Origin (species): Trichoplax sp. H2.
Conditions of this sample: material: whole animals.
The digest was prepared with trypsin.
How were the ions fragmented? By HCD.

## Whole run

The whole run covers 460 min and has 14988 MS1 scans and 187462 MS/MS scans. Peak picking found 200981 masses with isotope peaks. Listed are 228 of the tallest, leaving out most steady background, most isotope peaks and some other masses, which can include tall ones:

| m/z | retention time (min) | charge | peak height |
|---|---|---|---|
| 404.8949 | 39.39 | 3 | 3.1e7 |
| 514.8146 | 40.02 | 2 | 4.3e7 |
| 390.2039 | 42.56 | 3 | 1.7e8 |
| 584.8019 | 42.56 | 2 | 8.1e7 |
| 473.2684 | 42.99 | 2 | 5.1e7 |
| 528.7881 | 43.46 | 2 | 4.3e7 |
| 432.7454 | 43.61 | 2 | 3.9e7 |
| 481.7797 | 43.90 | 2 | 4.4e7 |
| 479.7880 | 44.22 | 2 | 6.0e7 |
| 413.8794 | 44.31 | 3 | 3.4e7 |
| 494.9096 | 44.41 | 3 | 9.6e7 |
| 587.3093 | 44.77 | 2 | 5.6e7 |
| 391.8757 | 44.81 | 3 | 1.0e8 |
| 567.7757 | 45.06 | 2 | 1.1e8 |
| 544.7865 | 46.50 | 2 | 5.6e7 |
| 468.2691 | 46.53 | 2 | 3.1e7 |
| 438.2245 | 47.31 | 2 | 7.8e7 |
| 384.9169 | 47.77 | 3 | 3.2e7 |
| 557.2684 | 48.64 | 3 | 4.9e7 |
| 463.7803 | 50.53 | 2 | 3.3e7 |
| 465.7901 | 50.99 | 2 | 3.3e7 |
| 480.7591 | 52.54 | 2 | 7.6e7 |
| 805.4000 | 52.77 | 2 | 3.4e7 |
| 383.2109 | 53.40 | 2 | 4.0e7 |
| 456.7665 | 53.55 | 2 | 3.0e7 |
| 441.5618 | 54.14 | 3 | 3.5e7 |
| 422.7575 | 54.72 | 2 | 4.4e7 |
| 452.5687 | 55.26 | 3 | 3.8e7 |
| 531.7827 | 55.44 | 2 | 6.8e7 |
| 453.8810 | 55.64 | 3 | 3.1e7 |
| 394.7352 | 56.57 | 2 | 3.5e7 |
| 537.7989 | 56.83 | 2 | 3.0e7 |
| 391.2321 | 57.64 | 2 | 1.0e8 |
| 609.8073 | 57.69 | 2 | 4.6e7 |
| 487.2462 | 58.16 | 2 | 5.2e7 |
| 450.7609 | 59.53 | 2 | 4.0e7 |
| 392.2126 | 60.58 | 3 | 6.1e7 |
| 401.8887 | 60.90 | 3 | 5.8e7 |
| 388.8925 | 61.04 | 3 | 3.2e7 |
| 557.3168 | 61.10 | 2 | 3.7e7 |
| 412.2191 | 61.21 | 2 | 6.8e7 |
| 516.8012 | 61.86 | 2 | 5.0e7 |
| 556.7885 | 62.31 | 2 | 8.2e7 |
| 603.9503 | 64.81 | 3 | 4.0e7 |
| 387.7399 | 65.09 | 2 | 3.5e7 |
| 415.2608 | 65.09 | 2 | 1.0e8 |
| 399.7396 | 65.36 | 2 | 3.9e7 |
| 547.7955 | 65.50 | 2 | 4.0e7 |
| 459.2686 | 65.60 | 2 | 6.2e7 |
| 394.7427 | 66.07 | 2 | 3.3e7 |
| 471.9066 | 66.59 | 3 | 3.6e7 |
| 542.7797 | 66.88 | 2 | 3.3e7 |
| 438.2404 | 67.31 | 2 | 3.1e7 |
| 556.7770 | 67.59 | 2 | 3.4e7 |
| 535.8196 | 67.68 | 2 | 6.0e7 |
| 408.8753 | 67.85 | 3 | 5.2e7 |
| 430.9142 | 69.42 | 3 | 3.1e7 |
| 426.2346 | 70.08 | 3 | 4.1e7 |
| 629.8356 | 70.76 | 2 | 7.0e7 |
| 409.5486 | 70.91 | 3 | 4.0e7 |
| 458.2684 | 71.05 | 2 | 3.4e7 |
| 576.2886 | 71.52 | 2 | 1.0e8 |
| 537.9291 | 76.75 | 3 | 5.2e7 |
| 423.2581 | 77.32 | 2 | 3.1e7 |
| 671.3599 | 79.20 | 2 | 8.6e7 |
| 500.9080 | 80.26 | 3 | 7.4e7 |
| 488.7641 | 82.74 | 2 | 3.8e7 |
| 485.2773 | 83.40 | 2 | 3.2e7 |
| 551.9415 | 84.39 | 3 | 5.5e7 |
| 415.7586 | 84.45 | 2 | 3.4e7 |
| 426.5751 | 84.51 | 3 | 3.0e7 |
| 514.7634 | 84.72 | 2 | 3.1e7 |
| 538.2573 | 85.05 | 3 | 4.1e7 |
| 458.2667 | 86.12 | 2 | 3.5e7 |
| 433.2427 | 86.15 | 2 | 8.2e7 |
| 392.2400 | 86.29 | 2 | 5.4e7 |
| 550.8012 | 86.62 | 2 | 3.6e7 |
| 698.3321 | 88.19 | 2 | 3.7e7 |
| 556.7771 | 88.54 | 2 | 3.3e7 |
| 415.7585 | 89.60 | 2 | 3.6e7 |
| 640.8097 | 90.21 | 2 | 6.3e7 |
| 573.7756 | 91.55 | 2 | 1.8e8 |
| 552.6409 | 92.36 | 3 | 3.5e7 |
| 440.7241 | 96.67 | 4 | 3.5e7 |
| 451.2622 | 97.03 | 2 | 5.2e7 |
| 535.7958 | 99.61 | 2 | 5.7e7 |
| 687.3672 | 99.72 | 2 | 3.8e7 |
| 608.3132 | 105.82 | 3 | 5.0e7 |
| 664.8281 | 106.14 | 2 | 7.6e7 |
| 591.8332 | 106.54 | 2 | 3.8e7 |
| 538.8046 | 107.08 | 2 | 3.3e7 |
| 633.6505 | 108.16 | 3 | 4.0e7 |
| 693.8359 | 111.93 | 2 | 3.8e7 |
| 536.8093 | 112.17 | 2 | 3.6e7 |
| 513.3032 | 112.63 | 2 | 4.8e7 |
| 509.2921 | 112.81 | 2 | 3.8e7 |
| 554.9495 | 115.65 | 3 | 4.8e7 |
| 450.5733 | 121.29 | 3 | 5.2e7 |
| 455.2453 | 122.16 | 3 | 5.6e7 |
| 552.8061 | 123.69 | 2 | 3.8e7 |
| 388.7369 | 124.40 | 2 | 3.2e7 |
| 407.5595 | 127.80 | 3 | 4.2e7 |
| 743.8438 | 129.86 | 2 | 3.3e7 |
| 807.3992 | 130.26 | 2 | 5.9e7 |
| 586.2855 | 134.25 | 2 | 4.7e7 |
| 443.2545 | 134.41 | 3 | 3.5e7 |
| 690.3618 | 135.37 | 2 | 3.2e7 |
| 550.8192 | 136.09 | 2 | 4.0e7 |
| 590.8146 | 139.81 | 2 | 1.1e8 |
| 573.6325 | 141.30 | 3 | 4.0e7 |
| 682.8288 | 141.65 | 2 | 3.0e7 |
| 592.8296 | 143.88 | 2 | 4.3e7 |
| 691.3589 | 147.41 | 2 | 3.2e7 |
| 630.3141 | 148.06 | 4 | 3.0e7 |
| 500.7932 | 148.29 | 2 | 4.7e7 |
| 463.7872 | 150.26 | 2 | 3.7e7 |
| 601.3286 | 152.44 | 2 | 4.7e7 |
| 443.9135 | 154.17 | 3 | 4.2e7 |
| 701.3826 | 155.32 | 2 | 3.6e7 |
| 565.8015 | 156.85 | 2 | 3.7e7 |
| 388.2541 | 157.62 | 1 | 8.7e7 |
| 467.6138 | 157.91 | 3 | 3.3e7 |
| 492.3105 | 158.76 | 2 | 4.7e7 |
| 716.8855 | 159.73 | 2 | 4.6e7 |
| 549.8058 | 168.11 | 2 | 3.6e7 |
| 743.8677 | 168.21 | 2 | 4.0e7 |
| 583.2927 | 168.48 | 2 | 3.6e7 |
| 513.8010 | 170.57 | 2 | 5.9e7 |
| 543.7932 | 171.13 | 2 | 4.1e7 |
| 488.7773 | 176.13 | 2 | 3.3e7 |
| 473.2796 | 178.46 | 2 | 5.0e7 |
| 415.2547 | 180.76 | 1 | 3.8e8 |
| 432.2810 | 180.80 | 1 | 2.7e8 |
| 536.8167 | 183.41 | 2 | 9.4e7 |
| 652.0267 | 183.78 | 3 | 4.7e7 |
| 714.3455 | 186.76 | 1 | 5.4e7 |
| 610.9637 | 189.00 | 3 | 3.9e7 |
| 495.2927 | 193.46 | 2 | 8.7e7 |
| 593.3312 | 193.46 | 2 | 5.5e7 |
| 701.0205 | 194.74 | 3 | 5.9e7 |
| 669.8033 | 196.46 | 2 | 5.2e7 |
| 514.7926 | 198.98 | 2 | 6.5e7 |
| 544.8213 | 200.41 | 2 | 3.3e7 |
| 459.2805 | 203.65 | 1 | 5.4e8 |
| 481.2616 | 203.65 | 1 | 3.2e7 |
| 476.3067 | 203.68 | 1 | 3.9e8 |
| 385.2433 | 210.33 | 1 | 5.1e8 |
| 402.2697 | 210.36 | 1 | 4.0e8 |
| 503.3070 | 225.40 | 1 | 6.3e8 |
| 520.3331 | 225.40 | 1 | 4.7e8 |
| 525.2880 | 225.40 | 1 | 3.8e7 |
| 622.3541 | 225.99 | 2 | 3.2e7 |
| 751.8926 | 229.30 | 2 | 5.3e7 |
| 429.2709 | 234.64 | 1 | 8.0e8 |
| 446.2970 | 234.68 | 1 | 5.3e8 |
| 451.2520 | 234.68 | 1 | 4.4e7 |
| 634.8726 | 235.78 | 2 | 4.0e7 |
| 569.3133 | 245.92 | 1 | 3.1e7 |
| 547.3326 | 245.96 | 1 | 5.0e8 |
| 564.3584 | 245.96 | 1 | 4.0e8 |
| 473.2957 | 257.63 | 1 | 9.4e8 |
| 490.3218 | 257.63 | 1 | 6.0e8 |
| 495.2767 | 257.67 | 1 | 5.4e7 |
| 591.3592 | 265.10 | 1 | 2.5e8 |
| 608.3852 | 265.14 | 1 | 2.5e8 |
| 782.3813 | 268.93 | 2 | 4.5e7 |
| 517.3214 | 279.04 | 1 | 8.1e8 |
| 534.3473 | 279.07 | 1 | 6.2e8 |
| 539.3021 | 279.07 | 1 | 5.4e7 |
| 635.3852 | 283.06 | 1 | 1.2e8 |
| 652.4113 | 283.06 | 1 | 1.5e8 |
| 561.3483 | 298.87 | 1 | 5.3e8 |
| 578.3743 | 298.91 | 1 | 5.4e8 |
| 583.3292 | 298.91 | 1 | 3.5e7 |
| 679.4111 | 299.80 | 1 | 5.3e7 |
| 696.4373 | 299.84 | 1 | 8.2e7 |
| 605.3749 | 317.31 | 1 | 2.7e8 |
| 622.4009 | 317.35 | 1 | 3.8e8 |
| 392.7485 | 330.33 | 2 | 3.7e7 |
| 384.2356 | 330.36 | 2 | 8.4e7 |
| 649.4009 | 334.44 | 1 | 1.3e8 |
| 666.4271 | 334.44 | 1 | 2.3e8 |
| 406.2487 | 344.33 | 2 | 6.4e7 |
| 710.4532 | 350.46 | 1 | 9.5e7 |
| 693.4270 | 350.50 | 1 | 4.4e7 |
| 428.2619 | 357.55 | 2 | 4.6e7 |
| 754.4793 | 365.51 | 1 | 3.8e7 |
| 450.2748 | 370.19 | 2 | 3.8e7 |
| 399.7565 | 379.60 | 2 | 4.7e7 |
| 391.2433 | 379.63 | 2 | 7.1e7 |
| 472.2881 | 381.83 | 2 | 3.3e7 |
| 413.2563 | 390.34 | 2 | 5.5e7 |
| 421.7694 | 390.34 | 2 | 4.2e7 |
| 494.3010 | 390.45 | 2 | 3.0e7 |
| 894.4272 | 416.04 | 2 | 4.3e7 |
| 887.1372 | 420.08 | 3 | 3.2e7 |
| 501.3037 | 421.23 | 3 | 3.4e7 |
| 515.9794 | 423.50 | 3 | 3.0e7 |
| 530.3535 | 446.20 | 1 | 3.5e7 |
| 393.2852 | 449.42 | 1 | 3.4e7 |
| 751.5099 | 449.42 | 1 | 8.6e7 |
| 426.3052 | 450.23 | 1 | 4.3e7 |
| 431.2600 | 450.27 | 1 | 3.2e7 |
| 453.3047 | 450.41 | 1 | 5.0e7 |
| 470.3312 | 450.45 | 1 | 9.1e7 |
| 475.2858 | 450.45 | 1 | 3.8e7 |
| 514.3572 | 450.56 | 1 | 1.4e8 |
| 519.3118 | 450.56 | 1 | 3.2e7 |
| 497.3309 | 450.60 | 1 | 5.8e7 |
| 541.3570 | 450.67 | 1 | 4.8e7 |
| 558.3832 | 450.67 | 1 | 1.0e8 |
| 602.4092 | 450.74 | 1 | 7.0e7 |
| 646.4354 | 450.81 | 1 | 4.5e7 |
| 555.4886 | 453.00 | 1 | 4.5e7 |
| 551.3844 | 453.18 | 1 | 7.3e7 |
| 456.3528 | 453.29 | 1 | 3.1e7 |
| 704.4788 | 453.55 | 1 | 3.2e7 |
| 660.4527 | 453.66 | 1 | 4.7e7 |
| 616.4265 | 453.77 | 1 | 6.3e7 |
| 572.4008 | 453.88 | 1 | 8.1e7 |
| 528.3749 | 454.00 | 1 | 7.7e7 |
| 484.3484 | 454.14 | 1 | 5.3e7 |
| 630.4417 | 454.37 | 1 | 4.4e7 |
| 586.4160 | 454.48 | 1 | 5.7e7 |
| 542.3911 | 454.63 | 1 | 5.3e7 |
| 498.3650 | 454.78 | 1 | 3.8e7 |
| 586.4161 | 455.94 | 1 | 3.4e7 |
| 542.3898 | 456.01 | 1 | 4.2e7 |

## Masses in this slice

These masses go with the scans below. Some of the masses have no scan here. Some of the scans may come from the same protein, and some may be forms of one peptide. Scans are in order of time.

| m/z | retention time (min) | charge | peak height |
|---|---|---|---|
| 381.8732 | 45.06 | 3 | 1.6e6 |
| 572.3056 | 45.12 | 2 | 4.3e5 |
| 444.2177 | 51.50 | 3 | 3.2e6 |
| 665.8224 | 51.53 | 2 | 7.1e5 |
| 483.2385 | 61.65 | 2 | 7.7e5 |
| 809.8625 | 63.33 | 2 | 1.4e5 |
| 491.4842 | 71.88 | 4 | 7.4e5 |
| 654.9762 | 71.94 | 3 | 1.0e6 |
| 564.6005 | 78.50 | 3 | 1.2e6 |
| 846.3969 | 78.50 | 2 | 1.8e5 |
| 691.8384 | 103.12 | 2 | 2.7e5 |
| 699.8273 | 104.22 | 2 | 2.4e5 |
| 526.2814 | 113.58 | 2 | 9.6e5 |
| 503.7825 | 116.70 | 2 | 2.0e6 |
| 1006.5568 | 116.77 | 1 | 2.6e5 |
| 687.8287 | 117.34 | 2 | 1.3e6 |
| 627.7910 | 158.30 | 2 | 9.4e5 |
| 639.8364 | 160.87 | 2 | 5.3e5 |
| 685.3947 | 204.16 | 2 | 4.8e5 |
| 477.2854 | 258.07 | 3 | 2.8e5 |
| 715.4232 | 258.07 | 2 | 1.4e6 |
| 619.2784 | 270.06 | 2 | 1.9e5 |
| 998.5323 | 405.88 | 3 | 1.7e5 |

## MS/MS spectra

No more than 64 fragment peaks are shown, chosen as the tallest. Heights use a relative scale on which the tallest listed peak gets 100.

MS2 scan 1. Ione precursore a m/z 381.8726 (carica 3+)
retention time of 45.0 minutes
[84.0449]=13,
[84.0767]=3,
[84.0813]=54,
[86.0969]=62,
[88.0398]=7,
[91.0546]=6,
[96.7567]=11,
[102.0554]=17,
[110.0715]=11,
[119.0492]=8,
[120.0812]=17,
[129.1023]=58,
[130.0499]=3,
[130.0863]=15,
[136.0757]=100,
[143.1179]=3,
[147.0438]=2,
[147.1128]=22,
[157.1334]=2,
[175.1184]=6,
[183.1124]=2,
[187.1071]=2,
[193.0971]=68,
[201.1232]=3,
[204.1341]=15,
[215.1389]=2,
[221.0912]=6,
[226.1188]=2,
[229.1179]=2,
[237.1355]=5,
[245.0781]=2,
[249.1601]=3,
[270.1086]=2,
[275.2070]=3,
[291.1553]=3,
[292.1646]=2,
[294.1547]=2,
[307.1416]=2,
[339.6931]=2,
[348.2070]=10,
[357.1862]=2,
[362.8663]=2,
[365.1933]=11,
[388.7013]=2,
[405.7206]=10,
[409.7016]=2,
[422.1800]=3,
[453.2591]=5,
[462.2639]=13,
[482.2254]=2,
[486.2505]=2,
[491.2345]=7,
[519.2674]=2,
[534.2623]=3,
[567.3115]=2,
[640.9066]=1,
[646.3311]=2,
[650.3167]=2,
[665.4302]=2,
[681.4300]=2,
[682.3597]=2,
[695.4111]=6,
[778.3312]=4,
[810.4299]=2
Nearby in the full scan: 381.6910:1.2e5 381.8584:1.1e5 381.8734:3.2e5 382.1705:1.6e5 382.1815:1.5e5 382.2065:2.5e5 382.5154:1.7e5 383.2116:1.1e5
Identified fragments:
- 136.0757: Y immonium
- 193.0971: a2
- 86.0969: L/I immonium
- 129.1023: y1-18
- 84.0813: K-17 immonium
- 147.1128: y1
- 102.0554: E immonium
- 130.0863: y1-17
- 462.2639: y7^2+
- 84.0449: E-18 immonium
- 405.7206: y6^2+
- 348.2070: y5^2+
- 88.0398: D immonium
- 695.4111: y5
- 221.0912: b2
- 453.2591: y7-18^2+
- 201.1232: int(LD-28)
- 275.2070: y2
- 567.3115: y4
- 810.4299: y6
- 339.6931: y5-17^2+
- 292.1646: int(YK)
- 362.8663: y8^3+
- 229.1179: int(LD)
Best candidate: GYLDKEYKK
Reliability: very high
From: K Homology domain-containing protein (TRIADDRAFT_28388, B3S381, Trichoplax adhaerens)

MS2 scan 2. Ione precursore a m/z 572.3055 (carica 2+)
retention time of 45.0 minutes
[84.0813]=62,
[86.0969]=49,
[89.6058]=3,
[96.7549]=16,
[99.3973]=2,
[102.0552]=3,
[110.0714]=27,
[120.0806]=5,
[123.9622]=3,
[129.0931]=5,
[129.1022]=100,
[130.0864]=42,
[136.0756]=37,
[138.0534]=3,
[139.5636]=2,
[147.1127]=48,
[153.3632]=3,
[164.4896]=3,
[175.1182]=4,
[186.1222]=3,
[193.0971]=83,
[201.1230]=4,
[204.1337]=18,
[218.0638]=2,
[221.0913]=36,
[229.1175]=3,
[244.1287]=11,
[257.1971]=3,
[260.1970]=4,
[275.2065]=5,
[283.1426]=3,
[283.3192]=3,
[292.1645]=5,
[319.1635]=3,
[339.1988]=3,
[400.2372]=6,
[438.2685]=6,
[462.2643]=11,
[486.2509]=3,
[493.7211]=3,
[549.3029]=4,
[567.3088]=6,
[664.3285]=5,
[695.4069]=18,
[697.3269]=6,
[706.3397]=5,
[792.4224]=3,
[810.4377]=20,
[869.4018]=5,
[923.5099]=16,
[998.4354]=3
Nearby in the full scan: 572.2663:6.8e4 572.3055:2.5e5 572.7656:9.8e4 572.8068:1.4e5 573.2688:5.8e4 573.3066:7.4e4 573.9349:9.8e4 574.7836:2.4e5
Same neutral mass as scan 1, at another charge and at about the same time. Recurring here: scan 1's b2, y1, y2, y4, y5, y6 and y7^2+.
Identified fragments:
- 129.1022: y1-18
- 193.0971: a2
- 84.0813: K-17 immonium
- 86.0969: L/I immonium
- 147.1127: y1
- 130.0864: y1-17
- 136.0756: Y immonium
- 221.0913: b2
- 810.4377: y6
- 695.4069: y5
- 923.5099: y7
- 462.2643: y7^2+
- 244.1287: int(DK)
- 438.2685: y3
- 567.3088: y4
- 706.3397: b6
- 869.4018: b7
- 292.1645: int(YK)
- 275.2065: y2
- 201.1230: int(LD-28)
- 549.3029: y4-18
- 486.2509: int(LDKE)
- 229.1175: int(LD)
- 792.4224: y6-18
- 102.0552: E immonium
- 257.1971: y2-18
- 339.1988: y5-18^2+
Best candidate: GYLDKEYKK
Reliability: very high
From: K Homology domain-containing protein (TRIADDRAFT_28388, B3S381, Trichoplax adhaerens)

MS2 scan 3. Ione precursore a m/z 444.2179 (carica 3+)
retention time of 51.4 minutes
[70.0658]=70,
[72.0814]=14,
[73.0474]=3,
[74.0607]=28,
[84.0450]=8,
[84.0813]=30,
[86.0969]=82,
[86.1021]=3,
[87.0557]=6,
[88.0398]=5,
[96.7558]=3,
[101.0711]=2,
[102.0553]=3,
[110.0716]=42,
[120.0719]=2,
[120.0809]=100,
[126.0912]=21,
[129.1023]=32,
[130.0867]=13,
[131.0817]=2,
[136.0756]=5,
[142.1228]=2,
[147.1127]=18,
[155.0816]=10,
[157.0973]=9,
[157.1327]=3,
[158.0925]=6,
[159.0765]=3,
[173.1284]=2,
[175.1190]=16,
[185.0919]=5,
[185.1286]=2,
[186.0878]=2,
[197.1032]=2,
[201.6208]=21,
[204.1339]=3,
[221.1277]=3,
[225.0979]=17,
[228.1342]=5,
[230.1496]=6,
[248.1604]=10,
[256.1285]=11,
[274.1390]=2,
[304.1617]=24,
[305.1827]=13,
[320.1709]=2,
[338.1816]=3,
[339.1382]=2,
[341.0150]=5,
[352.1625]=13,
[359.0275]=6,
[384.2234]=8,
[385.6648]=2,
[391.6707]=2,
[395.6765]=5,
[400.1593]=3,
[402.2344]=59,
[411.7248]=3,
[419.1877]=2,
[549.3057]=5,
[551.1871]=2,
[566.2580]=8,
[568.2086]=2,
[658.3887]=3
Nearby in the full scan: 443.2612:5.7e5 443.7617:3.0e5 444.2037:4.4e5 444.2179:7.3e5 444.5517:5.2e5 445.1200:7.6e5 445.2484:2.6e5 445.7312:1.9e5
Identified fragments:
- 120.0809: F immonium
- 86.0969: L/I immonium
- 70.0658: P immonium
- 402.2344: y4
- 110.0716: H immonium
- 129.1023: y1-18
- 84.0813: K-17 immonium
- 74.0607: y1^2+
- 201.6208: y4^2+
- 147.1127: y1
- 225.0979: int(SH)
- 305.1827: y3
- 130.0867: y1-17
- 256.1285: int(PGT)
- 155.0816: int(PG)
- 248.1604: y2
- 384.2234: y4-18
- 230.1496: y2-18
- 87.0557: N immonium
- 88.0398: D immonium
- 549.3057: y5
- 159.0765: int(GT)
- 338.1816: b3
- 391.6707: b7^2+
- 173.1284: a2
- 131.0817: int(GT-28)
- 197.1032: int(SH-28)
- 320.1709: b3-18
- 339.1382: int(SHN)
Best candidate: LSHNNDTFPGTK
Reliability: very high
From: K Homology domain-containing protein (TRIADDRAFT_28388, B3S381, Trichoplax adhaerens)

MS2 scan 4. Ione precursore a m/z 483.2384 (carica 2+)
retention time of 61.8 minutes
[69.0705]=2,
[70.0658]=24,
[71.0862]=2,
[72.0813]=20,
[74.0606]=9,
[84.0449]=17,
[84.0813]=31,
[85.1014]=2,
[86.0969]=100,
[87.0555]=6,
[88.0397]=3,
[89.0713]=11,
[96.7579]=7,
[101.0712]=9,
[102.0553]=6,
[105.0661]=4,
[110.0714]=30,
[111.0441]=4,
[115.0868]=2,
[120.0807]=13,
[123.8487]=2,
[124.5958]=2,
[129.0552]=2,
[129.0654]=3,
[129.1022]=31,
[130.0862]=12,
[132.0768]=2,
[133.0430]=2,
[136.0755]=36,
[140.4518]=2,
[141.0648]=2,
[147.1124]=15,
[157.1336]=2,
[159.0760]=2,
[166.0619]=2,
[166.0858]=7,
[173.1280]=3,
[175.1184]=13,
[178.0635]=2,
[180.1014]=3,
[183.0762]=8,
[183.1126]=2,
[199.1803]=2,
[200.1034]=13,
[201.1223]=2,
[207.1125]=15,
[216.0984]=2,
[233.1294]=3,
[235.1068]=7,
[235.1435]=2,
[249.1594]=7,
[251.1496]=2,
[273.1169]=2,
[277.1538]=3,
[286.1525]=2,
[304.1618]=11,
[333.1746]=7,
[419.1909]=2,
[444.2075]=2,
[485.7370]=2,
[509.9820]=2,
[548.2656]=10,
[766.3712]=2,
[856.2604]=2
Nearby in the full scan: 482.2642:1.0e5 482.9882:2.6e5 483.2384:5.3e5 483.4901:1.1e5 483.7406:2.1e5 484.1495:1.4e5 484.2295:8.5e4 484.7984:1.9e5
Identified fragments:
- 86.0969: L/I immonium
- 136.0755: Y immonium
- 84.0449: E-18 immonium
- 175.1184: y1
- 200.1034: b2
- 304.1618: y2
- 101.0712: Q immonium
- 183.0762: b2-17
- 102.0553: E immonium
- 88.0397: D immonium
- 766.3712: y6
- 419.1909: y3
- 286.1525: y2-18
Best candidate: AQYAIDER
Reliability: low
From: K Homology domain-containing protein (TRIADDRAFT_28388, B3S381, Trichoplax adhaerens), if the peptide is right

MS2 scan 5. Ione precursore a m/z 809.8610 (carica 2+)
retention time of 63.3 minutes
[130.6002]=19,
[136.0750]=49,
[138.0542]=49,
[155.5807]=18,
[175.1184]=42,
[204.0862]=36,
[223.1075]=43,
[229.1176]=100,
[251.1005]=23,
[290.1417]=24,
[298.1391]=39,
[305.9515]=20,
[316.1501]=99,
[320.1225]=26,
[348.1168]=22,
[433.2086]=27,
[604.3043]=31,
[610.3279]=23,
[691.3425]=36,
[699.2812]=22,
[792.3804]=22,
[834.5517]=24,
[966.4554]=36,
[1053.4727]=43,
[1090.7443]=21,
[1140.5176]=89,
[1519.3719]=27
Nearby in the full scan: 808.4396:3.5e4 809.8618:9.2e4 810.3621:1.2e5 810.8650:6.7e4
Identified fragments: no assignments
Best candidate: no confident match

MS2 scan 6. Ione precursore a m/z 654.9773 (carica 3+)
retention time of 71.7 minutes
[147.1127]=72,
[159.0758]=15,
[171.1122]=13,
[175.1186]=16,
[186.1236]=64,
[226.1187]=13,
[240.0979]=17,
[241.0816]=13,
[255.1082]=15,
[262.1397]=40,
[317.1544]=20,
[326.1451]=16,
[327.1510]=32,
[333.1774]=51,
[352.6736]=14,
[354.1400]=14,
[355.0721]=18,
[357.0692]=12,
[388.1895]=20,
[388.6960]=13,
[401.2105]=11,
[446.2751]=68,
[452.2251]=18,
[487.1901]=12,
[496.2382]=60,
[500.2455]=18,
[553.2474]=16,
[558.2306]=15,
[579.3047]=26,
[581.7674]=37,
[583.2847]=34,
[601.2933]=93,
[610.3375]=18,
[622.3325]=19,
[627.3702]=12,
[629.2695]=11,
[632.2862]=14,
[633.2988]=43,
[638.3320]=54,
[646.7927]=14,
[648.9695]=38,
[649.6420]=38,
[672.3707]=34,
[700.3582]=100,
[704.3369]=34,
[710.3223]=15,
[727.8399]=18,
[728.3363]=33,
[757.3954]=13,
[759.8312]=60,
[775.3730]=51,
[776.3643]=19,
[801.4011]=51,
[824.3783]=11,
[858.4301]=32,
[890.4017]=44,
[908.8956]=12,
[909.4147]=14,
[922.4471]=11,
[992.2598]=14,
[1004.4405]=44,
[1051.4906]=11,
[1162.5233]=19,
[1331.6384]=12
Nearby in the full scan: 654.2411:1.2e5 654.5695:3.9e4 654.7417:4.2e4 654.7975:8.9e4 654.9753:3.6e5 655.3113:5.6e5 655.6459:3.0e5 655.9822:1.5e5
Identified fragments:
- 700.3582: b6
- 601.2933: b5
- 147.1127: y1
- 496.2382: y4
- 775.3730: y7
- 333.1774: y3
- 801.4011: b7
- 1004.4405: y9
- 890.4017: y8
- 633.2988: y5
- 262.1397: y2
- 648.9695: precursor-18^3+
- 581.7674: y11^2+
- 672.3707: a6
- 583.2847: b5-18
- 704.3369: y6
- 858.4301: b8
- 388.1895: y7^2+
- 317.1544: y5^2+
- 1162.5233: y11
- 500.2455: b4
- 553.2474: y10^2+
- 255.1082: b2-17
- 159.0758: int(TG)
- 352.6736: y6^2+
- 632.2862: y12^2+
- 908.8956: b17^2+
- 487.1901: int(HYAD)
- 401.2105: b7^2+
Best candidate: DREVTVTGTNDAAHYADK
Reliability: very high
From: K Homology domain-containing protein (TRIADDRAFT_28388, B3S381, Trichoplax adhaerens)

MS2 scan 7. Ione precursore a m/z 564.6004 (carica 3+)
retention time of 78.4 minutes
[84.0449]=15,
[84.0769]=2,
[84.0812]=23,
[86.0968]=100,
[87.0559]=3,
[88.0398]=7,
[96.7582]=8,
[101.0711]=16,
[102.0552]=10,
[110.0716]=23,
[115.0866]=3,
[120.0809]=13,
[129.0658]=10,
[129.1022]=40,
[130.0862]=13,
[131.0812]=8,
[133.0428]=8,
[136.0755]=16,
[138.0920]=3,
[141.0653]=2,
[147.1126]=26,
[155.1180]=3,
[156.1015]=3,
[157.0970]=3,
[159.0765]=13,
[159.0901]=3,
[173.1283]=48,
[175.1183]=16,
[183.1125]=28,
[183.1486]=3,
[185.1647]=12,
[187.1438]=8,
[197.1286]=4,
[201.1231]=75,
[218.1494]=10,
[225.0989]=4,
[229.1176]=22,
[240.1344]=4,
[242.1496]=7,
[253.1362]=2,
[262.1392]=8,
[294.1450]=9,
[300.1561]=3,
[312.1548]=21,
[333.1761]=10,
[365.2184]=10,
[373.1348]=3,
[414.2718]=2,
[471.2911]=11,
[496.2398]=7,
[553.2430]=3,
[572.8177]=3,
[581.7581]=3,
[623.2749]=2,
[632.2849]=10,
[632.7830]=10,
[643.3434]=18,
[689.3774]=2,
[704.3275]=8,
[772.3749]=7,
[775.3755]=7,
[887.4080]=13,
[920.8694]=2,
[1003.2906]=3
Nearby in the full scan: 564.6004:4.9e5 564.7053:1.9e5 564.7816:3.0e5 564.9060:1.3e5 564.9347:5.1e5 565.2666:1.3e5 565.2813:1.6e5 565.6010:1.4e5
Against scan 6, the neutral mass is about 271.13 Da lighter. Shared peaks include scan 6's y1, y2, y3, y4, y7, y10^2+, y11^2+ and y12^2+. Shifted by that mass: that scan's b4 to 229.1176 (b2 here).
Identified fragments:
- 201.1231: a2
- 129.1022: y1-18
- 147.1126: y1
- 84.0812: K-17 immonium
- 110.0716: H immonium
- 229.1176: b2
- 312.1548: b3-18
- 136.0755: Y immonium
- 84.0449: E-18 immonium
- 130.0862: y1-17
- 632.7830: y12^2+ M+1
- 102.0552: a1
- 333.1761: y3
- 632.2849: y12^2+
- 262.1392: y2
- 775.3755: y7
- 496.2398: y4
- 88.0398: D immonium
- 553.2430: y10^2+
- 87.0559: N immonium
- 581.7581: y11^2+
- 623.2749: y12-18^2+
Best candidate: EVTVTGTNDAAHYADK
Reliability: very high
From: K Homology domain-containing protein (TRIADDRAFT_28388, B3S381, Trichoplax adhaerens)

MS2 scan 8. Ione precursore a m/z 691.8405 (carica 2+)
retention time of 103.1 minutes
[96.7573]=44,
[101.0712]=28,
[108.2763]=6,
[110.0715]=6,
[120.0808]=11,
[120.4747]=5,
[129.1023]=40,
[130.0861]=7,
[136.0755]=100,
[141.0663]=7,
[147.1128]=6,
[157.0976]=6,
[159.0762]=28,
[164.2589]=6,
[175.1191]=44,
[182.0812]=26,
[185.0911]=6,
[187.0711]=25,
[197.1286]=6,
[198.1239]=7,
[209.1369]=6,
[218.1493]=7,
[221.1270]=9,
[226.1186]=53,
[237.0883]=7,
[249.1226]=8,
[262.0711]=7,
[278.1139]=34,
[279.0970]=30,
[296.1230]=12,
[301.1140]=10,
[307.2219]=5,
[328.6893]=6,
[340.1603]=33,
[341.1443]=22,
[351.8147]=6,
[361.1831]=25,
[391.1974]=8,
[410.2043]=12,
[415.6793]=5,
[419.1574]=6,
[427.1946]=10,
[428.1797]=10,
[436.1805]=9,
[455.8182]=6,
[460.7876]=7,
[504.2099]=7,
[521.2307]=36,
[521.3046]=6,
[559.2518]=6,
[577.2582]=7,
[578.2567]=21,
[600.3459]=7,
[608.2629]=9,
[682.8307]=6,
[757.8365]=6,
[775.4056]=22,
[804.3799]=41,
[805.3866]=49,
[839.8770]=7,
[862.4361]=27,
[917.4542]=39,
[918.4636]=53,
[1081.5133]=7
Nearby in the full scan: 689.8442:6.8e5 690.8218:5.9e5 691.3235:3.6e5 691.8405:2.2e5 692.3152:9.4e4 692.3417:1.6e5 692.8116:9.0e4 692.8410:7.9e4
Identified fragments:
- 136.0755: Y immonium
- 521.2307: y4
- 278.1139: y2-18
- 340.1603: int(PQN)
- 279.0970: y2-17
- 101.0712: Q immonium
- 862.4361: b8
- 182.0812: y1
- 361.1831: int(NFV)
- 775.4056: b7
- 296.1230: y2
- 120.0808: F immonium
- 427.1946: int(SPQN)
- 608.2629: y5
- 504.2099: y4-17
- 682.8307: precursor-18^2+
Best candidate: KQASNFVSPQNY
Reliability: high
From: K Homology domain-containing protein (TRIADDRAFT_28388, B3S381, Trichoplax adhaerens)

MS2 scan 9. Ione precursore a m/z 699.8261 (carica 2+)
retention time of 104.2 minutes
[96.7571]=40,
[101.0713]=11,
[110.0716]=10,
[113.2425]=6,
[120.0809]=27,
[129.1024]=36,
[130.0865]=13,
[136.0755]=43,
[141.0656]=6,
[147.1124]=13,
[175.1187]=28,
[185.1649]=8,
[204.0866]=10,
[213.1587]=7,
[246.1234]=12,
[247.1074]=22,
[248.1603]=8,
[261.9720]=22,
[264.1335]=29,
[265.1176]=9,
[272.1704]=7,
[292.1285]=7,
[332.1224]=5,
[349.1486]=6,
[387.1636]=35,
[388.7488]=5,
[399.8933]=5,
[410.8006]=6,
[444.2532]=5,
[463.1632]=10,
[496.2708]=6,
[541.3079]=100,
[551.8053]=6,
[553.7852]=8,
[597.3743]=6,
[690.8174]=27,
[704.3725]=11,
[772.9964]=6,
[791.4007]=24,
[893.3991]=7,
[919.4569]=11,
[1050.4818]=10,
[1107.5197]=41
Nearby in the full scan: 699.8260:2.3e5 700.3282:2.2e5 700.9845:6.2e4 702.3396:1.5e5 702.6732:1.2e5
Identified fragments:
- 541.3079: y5
- 136.0755: Y immonium
- 1107.5197: y10
- 264.1335: a2
- 175.1187: y1
- 690.8174: precursor-18^2+
- 791.4007: y7
- 704.3725: y6
- 919.4569: y8
- 101.0713: a1
- 463.1632: b4-17
- 292.1285: b2
- 349.1486: b3
- 444.2532: y4
- 332.1224: b3-17
Best candidate: QYGMQSYPPTAR
Reliability: very high
From: K Homology domain-containing protein (TRIADDRAFT_28388, B3S381, Trichoplax adhaerens)

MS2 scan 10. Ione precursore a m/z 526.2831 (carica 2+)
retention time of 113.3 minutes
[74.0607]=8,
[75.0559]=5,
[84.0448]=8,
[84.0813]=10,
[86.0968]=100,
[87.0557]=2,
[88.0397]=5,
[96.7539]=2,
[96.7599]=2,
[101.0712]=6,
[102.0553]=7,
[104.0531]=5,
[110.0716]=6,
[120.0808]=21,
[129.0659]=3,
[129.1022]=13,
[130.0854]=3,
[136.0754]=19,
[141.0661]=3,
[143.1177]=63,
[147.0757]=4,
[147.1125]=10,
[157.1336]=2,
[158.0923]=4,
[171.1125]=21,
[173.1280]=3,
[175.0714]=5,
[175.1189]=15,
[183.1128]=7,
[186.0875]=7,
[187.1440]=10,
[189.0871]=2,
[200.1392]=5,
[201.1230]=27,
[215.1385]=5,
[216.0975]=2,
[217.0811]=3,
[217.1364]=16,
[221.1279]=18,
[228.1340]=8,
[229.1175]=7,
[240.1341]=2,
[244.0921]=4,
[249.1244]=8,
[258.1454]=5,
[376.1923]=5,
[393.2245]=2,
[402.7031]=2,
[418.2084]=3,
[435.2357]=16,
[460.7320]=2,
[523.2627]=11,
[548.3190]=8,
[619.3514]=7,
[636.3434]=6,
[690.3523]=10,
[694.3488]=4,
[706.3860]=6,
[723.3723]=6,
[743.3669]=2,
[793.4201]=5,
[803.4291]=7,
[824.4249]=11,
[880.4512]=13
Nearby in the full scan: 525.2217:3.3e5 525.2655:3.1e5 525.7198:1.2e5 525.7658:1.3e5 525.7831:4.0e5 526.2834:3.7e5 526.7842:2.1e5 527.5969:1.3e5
Identified fragments:
- 86.0968: L/I immonium
- 143.1177: a2
- 201.1230: int(IS)
- 171.1125: b2
- 136.0754: Y immonium
- 435.2357: y3
- 175.1189: y1
- 880.4512: y8
- 548.3190: y4
- 183.1128: int(IS-18)
- 619.3514: y5
- 706.3860: y6
- 793.4201: y7
- 258.1454: b3
- 175.0714: int(SS)
- 158.0923: y1-17
- 147.0757: int(SS-28)
- 173.1280: int(IS-28)
- 418.2084: y3-17
- 240.1341: b3-18
Best candidate: GISSSALPYR as its M+1 isotope
Reliability: high
From: Small ribosomal subunit protein uS15 (TRIADDRAFT_36727, B3SBL0, Trichoplax adhaerens)

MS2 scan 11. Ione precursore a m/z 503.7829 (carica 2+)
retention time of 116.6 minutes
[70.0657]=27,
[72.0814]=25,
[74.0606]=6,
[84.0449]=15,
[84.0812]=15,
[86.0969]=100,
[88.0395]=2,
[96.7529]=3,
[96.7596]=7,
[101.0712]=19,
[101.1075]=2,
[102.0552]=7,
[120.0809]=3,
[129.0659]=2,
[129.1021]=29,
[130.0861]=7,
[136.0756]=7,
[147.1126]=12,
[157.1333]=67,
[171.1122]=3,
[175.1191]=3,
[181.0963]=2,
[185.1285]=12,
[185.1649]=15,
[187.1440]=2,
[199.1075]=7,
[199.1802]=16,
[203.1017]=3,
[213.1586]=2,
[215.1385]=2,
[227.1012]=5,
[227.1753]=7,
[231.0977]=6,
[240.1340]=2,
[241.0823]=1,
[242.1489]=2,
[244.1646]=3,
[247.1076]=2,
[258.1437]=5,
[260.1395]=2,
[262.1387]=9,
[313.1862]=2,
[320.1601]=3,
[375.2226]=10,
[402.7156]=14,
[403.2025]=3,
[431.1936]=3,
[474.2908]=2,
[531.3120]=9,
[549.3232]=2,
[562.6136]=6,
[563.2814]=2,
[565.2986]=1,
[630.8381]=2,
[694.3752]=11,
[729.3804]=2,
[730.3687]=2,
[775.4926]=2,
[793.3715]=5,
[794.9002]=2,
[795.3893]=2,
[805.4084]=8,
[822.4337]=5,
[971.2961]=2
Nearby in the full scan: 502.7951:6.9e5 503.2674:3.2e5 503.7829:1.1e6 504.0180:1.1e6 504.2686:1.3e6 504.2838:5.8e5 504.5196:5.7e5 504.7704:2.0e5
Identified fragments:
- 86.0969: L/I immonium
- 157.1333: a2
- 129.1021: y1-18
- 72.0814: V immonium
- 101.0712: Q immonium
- 84.0812: K-17 immonium
- 84.0449: Q-17 immonium
- 185.1649: int(VL-28)
- 402.7156: y7-18^2+
- 147.1126: y1
- 185.1285: b2
- 694.3752: y6
- 375.2226: y3
- 531.3120: y5
- 262.1387: y2
- 805.4084: y7-17
- 136.0756: Y immonium
- 130.0861: y1-17
- 822.4337: y7
- 320.1601: int(YGV)
- 403.2025: y7-17^2+
- 313.1862: b3
- 213.1586: int(VL)
- 474.2908: y4
- 242.1489: int(IQ)
- 101.1075: K immonium
- 88.0395: D immonium
Best candidate: AIQYGVLDK
Reliability: very high
From: K Homology domain-containing protein (TRIADDRAFT_28388, B3S381, Trichoplax adhaerens)

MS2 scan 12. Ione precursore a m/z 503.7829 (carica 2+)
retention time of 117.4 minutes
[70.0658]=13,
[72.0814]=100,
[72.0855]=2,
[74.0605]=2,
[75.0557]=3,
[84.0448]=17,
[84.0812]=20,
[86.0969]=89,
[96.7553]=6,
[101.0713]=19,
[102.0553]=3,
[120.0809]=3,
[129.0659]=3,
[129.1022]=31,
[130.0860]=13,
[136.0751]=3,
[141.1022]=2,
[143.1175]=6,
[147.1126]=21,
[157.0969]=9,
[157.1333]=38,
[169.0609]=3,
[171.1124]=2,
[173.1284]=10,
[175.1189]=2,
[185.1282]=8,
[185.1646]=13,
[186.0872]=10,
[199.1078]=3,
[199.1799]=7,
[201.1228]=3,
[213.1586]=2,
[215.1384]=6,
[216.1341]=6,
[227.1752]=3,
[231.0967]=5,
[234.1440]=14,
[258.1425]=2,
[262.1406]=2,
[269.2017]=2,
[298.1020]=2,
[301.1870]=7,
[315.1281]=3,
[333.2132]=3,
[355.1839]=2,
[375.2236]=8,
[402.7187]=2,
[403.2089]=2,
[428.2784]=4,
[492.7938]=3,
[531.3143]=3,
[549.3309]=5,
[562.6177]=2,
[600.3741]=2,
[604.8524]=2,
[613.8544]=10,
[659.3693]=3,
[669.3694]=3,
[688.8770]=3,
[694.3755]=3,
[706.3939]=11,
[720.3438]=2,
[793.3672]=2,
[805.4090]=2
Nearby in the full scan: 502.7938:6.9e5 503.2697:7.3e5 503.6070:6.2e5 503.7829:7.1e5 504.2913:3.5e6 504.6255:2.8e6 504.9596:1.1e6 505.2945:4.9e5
Same precursor as scan 11. Recurring here: scan 11's b2, y1, y2, y3, y5 and y6.
Identified fragments:
- 72.0814: V immonium
- 86.0969: L/I immonium
- 157.1333: a2
- 129.1022: y1-18
- 147.1126: y1
- 84.0812: K-17 immonium
- 101.0713: Q immonium
- 84.0448: Q-17 immonium
- 185.1646: int(VL-28)
- 130.0860: y1-17
- 157.0969: int(GV)
- 375.2236: y3
- 185.1282: b2
- 694.3755: y6
- 531.3143: y5
- 136.0751: Y immonium
- 262.1406: y2
- 403.2089: y7-17^2+
- 805.4090: y7-17
- 402.7187: y7-18^2+
- 213.1586: int(VL)
Best candidate: AIQYGVLDK
Reliability: very high
From: K Homology domain-containing protein (TRIADDRAFT_28388, B3S381, Trichoplax adhaerens)

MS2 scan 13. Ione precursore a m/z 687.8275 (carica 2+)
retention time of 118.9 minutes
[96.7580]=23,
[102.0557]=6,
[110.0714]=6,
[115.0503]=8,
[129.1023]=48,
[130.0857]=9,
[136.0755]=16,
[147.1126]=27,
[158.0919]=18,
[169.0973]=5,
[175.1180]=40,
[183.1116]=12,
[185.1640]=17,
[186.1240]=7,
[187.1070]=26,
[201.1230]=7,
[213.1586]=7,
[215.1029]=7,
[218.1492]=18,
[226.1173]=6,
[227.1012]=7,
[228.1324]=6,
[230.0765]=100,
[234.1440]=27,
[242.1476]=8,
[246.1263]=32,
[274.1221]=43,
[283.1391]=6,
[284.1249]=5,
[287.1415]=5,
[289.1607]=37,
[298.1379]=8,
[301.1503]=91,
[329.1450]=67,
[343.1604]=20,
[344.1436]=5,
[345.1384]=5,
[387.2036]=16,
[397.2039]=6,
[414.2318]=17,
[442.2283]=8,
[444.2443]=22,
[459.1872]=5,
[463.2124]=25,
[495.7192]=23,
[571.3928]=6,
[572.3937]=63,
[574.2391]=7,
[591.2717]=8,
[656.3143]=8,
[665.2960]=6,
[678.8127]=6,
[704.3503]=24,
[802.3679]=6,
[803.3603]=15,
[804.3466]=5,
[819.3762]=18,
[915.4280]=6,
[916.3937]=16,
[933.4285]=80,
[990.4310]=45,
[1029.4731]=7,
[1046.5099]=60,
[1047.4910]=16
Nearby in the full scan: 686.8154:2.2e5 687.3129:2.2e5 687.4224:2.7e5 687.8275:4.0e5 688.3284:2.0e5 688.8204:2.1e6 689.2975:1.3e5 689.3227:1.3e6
Identified fragments:
- 230.0765: b3
- 301.1503: a4
- 933.4285: y8
- 329.1450: b4
- 1046.5099: y9
- 129.1023: y1-18
- 234.1440: y2
- 147.1126: y1
- 463.2124: y4
- 704.3503: y6
- 343.1604: int(IND)
- 819.3762: y7
- 414.2318: a5
- 916.3937: y8-17
- 130.0857: y1-17
- 591.2717: y5
- 115.0503: b2
- 442.2283: b5
- 574.2391: y5-17
- 1029.4731: y9-17
Best candidate: GGDVINDLQNDSK
Reliability: very high
From: K Homology domain-containing protein (TRIADDRAFT_28388, B3S381, Trichoplax adhaerens)

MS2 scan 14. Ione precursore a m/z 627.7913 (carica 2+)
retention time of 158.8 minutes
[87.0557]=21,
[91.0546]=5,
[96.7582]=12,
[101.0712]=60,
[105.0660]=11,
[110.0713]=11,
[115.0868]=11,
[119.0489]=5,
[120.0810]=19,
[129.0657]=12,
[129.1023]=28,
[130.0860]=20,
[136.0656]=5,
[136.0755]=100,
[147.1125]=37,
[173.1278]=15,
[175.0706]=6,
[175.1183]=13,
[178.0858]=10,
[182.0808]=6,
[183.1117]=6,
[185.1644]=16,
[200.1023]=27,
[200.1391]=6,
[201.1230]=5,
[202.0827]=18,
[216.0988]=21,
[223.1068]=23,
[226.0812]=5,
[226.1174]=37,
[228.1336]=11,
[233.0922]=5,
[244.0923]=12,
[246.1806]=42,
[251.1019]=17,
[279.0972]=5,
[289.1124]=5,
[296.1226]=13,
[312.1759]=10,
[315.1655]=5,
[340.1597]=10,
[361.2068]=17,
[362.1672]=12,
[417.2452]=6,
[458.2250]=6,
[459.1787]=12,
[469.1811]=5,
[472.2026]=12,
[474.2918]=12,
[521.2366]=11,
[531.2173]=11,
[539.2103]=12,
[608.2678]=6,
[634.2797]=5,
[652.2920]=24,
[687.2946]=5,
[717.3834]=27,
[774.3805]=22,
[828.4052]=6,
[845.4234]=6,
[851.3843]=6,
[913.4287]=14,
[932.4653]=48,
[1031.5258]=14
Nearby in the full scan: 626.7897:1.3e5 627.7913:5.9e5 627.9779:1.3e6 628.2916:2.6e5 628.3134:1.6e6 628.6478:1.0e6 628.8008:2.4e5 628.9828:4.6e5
Relative to scan 8, the neutral mass is about 128.10 Da lighter. The peaks in common include scan 8's y1, y2, y4 and y5.
Identified fragments:
- 136.0755: Y immonium
- 101.0712: a1
- 200.1023: b2
- 87.0557: N immonium
- 120.0810: F immonium
- 296.1226: y2
- 531.2173: b5-17
- 521.2366: y4
- 340.1597: int(PQN)
- 608.2678: y5
- 182.0808: y1
- 279.0972: y2-17
Best candidate: QASNFVSPQNY
Reliability: very high
From: K Homology domain-containing protein (TRIADDRAFT_28388, B3S381, Trichoplax adhaerens)
Probable second peptide in the scan: YSSSNIAQVSQNEIDVK, 3+, precursor 627.98. Ions: y1 147.1125, y2 246.1806, b2 251.1019, y3 361.2068, y4 474.2918, b5 539.2103, b6 652.2920, b8 851.3843, y8 932.4653

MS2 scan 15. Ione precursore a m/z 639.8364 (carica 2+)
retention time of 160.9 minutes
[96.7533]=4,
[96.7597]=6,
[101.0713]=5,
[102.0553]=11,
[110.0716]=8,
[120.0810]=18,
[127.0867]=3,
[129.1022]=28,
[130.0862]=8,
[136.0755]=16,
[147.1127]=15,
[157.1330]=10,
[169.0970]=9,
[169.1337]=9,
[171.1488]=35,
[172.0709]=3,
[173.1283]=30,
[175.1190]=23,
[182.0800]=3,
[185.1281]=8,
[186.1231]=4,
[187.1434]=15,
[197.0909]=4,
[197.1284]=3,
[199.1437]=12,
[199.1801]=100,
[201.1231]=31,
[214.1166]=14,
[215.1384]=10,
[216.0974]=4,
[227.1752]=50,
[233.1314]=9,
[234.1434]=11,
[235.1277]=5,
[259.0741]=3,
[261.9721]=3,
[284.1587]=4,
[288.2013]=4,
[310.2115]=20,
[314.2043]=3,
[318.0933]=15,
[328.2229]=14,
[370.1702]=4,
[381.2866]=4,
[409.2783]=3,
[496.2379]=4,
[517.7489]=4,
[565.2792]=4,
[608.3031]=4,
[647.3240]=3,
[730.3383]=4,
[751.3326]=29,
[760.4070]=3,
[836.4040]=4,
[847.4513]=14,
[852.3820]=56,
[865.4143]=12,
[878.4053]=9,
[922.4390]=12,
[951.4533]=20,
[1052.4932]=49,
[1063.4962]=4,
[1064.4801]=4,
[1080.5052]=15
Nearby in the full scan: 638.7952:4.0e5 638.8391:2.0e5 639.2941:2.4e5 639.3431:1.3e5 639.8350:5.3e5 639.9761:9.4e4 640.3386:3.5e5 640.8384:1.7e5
Identified fragments:
- 199.1801: a2
- 852.3820: y7
- 227.1752: b2
- 1052.4932: y9
- 201.1231: int(TV)
- 173.1283: int(TV-28)
- 751.3326: y6
- 175.1190: y1
- 951.4533: y8
- 310.2115: b3-18
- 120.0810: F immonium
- 187.1434: int(LT-28)
- 328.2229: b3
- 102.0553: E immonium
- 215.1384: int(LT)
- 565.2792: y4
- 517.7489: y9-18^2+
- 197.1284: int(LT-18)
- 409.2783: b4-18
Best candidate: ILTVTGEFNER
Reliability: very high
From: K Homology domain-containing protein (TRIADDRAFT_28388, B3S381, Trichoplax adhaerens)

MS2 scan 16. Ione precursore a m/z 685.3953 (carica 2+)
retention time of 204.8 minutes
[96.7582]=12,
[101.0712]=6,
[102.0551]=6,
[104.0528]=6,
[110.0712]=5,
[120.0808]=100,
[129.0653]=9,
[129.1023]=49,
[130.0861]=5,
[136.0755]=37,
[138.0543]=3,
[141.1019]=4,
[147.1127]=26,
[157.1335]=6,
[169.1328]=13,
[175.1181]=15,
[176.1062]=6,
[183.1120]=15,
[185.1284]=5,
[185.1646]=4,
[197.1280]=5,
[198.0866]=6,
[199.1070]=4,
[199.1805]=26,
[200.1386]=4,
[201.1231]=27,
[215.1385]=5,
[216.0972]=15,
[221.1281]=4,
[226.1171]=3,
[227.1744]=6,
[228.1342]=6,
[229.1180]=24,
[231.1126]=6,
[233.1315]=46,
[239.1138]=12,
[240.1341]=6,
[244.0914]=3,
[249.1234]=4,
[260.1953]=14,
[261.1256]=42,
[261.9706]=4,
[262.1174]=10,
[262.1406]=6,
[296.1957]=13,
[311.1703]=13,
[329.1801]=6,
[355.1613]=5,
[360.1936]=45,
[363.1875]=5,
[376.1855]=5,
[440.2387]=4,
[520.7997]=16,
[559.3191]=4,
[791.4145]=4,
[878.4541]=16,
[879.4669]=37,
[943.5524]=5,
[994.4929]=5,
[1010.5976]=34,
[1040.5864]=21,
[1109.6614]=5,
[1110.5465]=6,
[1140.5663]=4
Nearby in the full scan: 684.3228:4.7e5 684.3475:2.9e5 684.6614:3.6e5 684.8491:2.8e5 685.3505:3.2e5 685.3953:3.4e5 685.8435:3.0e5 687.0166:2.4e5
Identified fragments:
- 129.1023: y1-18
- 147.1127: y1
- 1040.5864: y10
- 520.7997: y10^2+
- 216.0972: b2
- 260.1953: y2
- 311.1703: b3-18
- 101.0712: a1
- 198.0866: b2-18
- 329.1801: b3
- 130.0861: y1-17
- 943.5524: y9
Best candidate: QSLPPGLTVTDIK as its M+1 isotope
Reliability: very low
From: Large ribosomal subunit protein eL38 (TRIADDRAFT_63143, B3S9I1, Trichoplax adhaerens), if the peptide is right

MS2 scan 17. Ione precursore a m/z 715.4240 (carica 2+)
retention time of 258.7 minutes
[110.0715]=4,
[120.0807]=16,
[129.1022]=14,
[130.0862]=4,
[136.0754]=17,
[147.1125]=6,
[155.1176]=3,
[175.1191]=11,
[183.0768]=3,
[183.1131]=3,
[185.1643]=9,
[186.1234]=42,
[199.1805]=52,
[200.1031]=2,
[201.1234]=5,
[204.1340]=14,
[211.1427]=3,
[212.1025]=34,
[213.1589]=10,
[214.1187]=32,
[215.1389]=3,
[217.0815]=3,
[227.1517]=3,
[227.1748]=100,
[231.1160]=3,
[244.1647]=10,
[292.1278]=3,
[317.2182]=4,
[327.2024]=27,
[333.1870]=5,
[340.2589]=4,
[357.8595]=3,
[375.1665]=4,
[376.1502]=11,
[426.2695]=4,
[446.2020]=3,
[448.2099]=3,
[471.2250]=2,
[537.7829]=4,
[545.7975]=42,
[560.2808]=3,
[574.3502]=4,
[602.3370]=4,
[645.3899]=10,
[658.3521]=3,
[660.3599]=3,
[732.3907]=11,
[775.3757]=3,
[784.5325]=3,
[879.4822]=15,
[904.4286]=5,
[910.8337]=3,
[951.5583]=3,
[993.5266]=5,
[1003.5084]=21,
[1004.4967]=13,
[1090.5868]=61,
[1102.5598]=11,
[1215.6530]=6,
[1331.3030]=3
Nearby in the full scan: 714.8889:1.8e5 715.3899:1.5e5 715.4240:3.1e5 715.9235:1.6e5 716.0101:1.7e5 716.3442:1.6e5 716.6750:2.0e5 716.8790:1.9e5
Identified fragments:
- 227.1748: b2
- 1090.5868: y11
- 199.1805: a2
- 186.1234: y2-18
- 545.7975: y11^2+
- 212.1025: int(PN)
- 136.0754: Y immonium
- 879.4822: y9
- 129.1022: y1-18
- 204.1340: y2
- 645.3899: y7
- 147.1125: y1
- 993.5266: y10
- 201.1234: int(SI)
- 340.2589: b3
- 574.3502: y6
- 375.1665: int(PNY)
- 317.2182: y3
- 130.0862: y1-17
- 602.3370: y12^2+
- 211.1427: int(IP)
- 446.2020: int(PNYA)
- 183.1131: int(SI-18)
- 200.1031: int(AAG)
Best candidate: LLIPNYAAGSIIGK
Reliability: very high
From: K Homology domain-containing protein (TRIADDRAFT_28388, B3S381, Trichoplax adhaerens)

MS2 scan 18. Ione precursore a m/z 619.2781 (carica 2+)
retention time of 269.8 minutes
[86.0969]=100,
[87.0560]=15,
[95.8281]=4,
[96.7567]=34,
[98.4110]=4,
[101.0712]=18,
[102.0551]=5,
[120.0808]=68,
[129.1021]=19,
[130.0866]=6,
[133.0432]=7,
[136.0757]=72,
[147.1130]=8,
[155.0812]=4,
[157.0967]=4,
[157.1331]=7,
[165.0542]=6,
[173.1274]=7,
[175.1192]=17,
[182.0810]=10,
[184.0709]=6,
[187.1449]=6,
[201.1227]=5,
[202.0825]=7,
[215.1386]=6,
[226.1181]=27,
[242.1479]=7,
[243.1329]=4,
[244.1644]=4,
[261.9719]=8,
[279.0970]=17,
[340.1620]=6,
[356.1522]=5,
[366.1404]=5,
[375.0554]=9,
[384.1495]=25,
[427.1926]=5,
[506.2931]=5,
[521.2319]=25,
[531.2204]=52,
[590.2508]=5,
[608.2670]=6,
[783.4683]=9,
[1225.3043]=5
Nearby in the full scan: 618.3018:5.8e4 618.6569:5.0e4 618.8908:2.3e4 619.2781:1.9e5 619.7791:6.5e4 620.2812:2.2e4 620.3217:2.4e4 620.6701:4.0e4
Relative to scan 14, the neutral mass is about 17.03 Da lighter. The peaks in common include that scan's y1, y4 and y5.
Identified fragments:
- 136.0757: Y immonium
- 120.0808: F immonium
- 531.2204: b5
- 226.1181: int(PQ)
- 384.1495: b4
- 521.2319: y4
- 101.0712: Q immonium
- 279.0970: y2-17
- 87.0560: N immonium
- 182.0810: y1
- 202.0825: int(SN)
- 340.1620: int(PQN)
- 184.0709: int(SN-18)
- 608.2670: y5
- 427.1926: int(SPQN)
- 366.1404: b4-18
- 590.2508: y5-18
- 155.0812: a2
Best candidate: (-17.03)-QASNFVSPQNY
Reliability: very high
From: K Homology domain-containing protein (TRIADDRAFT_28388, B3S381, Trichoplax adhaerens)

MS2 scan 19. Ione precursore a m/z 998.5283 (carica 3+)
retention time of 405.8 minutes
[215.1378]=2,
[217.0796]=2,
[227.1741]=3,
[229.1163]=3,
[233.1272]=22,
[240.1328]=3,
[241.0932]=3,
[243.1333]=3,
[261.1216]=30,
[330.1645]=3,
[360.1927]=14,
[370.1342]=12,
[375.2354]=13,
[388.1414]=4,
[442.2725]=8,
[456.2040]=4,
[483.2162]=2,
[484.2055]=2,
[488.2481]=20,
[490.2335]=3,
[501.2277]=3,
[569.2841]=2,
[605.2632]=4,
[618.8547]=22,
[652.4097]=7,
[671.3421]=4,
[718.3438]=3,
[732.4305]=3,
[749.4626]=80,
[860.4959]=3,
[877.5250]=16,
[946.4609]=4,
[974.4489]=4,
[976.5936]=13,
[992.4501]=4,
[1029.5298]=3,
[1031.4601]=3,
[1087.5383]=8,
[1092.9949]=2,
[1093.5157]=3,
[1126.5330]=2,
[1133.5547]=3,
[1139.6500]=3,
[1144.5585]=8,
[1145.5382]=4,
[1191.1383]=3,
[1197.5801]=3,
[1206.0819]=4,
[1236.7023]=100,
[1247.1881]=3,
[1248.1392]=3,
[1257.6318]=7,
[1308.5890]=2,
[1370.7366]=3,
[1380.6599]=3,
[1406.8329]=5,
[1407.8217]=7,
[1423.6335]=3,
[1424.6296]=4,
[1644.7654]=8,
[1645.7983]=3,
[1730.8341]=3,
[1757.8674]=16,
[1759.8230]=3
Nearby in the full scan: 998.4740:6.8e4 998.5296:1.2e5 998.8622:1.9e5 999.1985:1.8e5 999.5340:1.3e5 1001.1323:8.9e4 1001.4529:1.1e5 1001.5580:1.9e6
Identified fragments:
- 1236.7023: y11
- 749.4626: y7
- 261.1216: int(PY)
- 618.8547: y11^2+
- 233.1272: int(PY-28)
- 488.2481: int(PYVQ)
- 877.5250: y8
- 1757.8674: b17
- 360.1927: int(PYV)
- 375.2354: y7^2+
- 976.5936: y9
- 370.1342: b4-18
- 1644.7654: b16
- 442.2725: y4
- 1087.5383: b11
- 652.4097: y6
- 1406.8329: y13
- 388.1414: b4
- 501.2277: b5
- 243.1333: int(EI)
- 1139.6500: y10
- 330.1645: int(SEI)
- 732.4305: y7-17
- 227.1741: int(II)
- 229.1163: int(ID)
- 241.0932: b3-18
- 860.4959: y8-17
- 1247.1881: y23^2+
- 217.0796: int(SE)
- 483.2162: b5-18
- 215.1378: int(EI-28)
- 484.2055: b5-17
Best candidate: GNSEIIDGTTVHSYLGIPYVQPPIGPLR
Reliability: high
From: Carboxylic ester hydrolase (TRIADDRAFT_32071, B3SA25, Trichoplax adhaerens)

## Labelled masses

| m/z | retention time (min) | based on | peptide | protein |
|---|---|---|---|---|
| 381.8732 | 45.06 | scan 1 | GYLDKEYKK | K Homology domain-containing protein (B3S381) |
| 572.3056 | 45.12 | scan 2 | GYLDKEYKK | K Homology domain-containing protein (B3S381) |
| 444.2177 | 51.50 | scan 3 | LSHNNDTFPGTK | K Homology domain-containing protein (B3S381) |
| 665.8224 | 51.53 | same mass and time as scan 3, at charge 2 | LSHNNDTFPGTK | K Homology domain-containing protein (B3S381) |
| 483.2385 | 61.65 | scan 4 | AQYAIDER (only a guess) | K Homology domain-containing protein (B3S381), if the peptide is right |
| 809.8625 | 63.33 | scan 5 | unlabelled | - |
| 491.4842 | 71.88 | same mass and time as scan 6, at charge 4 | DREVTVTGTNDAAHYADK | K Homology domain-containing protein (B3S381) |
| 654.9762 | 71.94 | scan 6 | DREVTVTGTNDAAHYADK | K Homology domain-containing protein (B3S381) |
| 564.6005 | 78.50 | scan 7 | EVTVTGTNDAAHYADK | K Homology domain-containing protein (B3S381) |
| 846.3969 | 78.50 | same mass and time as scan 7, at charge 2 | EVTVTGTNDAAHYADK | K Homology domain-containing protein (B3S381) |
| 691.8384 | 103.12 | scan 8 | KQASNFVSPQNY | K Homology domain-containing protein (B3S381) |
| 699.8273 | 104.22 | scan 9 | QYGMQSYPPTAR | K Homology domain-containing protein (B3S381) |
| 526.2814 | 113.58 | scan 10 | GISSSALPYR as its M+1 isotope | Small ribosomal subunit protein uS15 (B3SBL0) |
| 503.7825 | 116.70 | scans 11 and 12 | AIQYGVLDK | K Homology domain-containing protein (B3S381) |
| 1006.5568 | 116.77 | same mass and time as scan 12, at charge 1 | AIQYGVLDK | K Homology domain-containing protein (B3S381) |
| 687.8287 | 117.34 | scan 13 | GGDVINDLQNDSK | K Homology domain-containing protein (B3S381) |
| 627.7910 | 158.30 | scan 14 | QASNFVSPQNY | K Homology domain-containing protein (B3S381) |
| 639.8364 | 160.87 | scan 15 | ILTVTGEFNER | K Homology domain-containing protein (B3S381) |
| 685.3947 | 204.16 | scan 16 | QSLPPGLTVTDIK as its M+1 isotope (only a guess) | Large ribosomal subunit protein eL38 (B3S9I1), if the peptide is right |
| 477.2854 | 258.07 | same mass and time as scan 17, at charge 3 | LLIPNYAAGSIIGK | K Homology domain-containing protein (B3S381) |
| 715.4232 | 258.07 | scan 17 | LLIPNYAAGSIIGK | K Homology domain-containing protein (B3S381) |
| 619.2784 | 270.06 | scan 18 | (-17.03)-QASNFVSPQNY | K Homology domain-containing protein (B3S381) |
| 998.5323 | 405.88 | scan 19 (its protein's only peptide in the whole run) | GNSEIIDGTTVHSYLGIPYVQPPIGPLR | Carboxylic ester hydrolase (B3SA25) (rests on one peptide) |

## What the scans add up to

- Scans 1, 2, 3, 6, 7, 8, 9, 11, 12, 13, 14, 15, 17 and 18: 11 peptides of K Homology domain-containing protein (TRIADDRAFT_28388, B3S381, Trichoplax adhaerens). These scans cover residues 26-52, 57-68, 101-109, 161-171, 252-263, 320-337 and 341-360 of its 360 residues. Scan 4 may belong here too.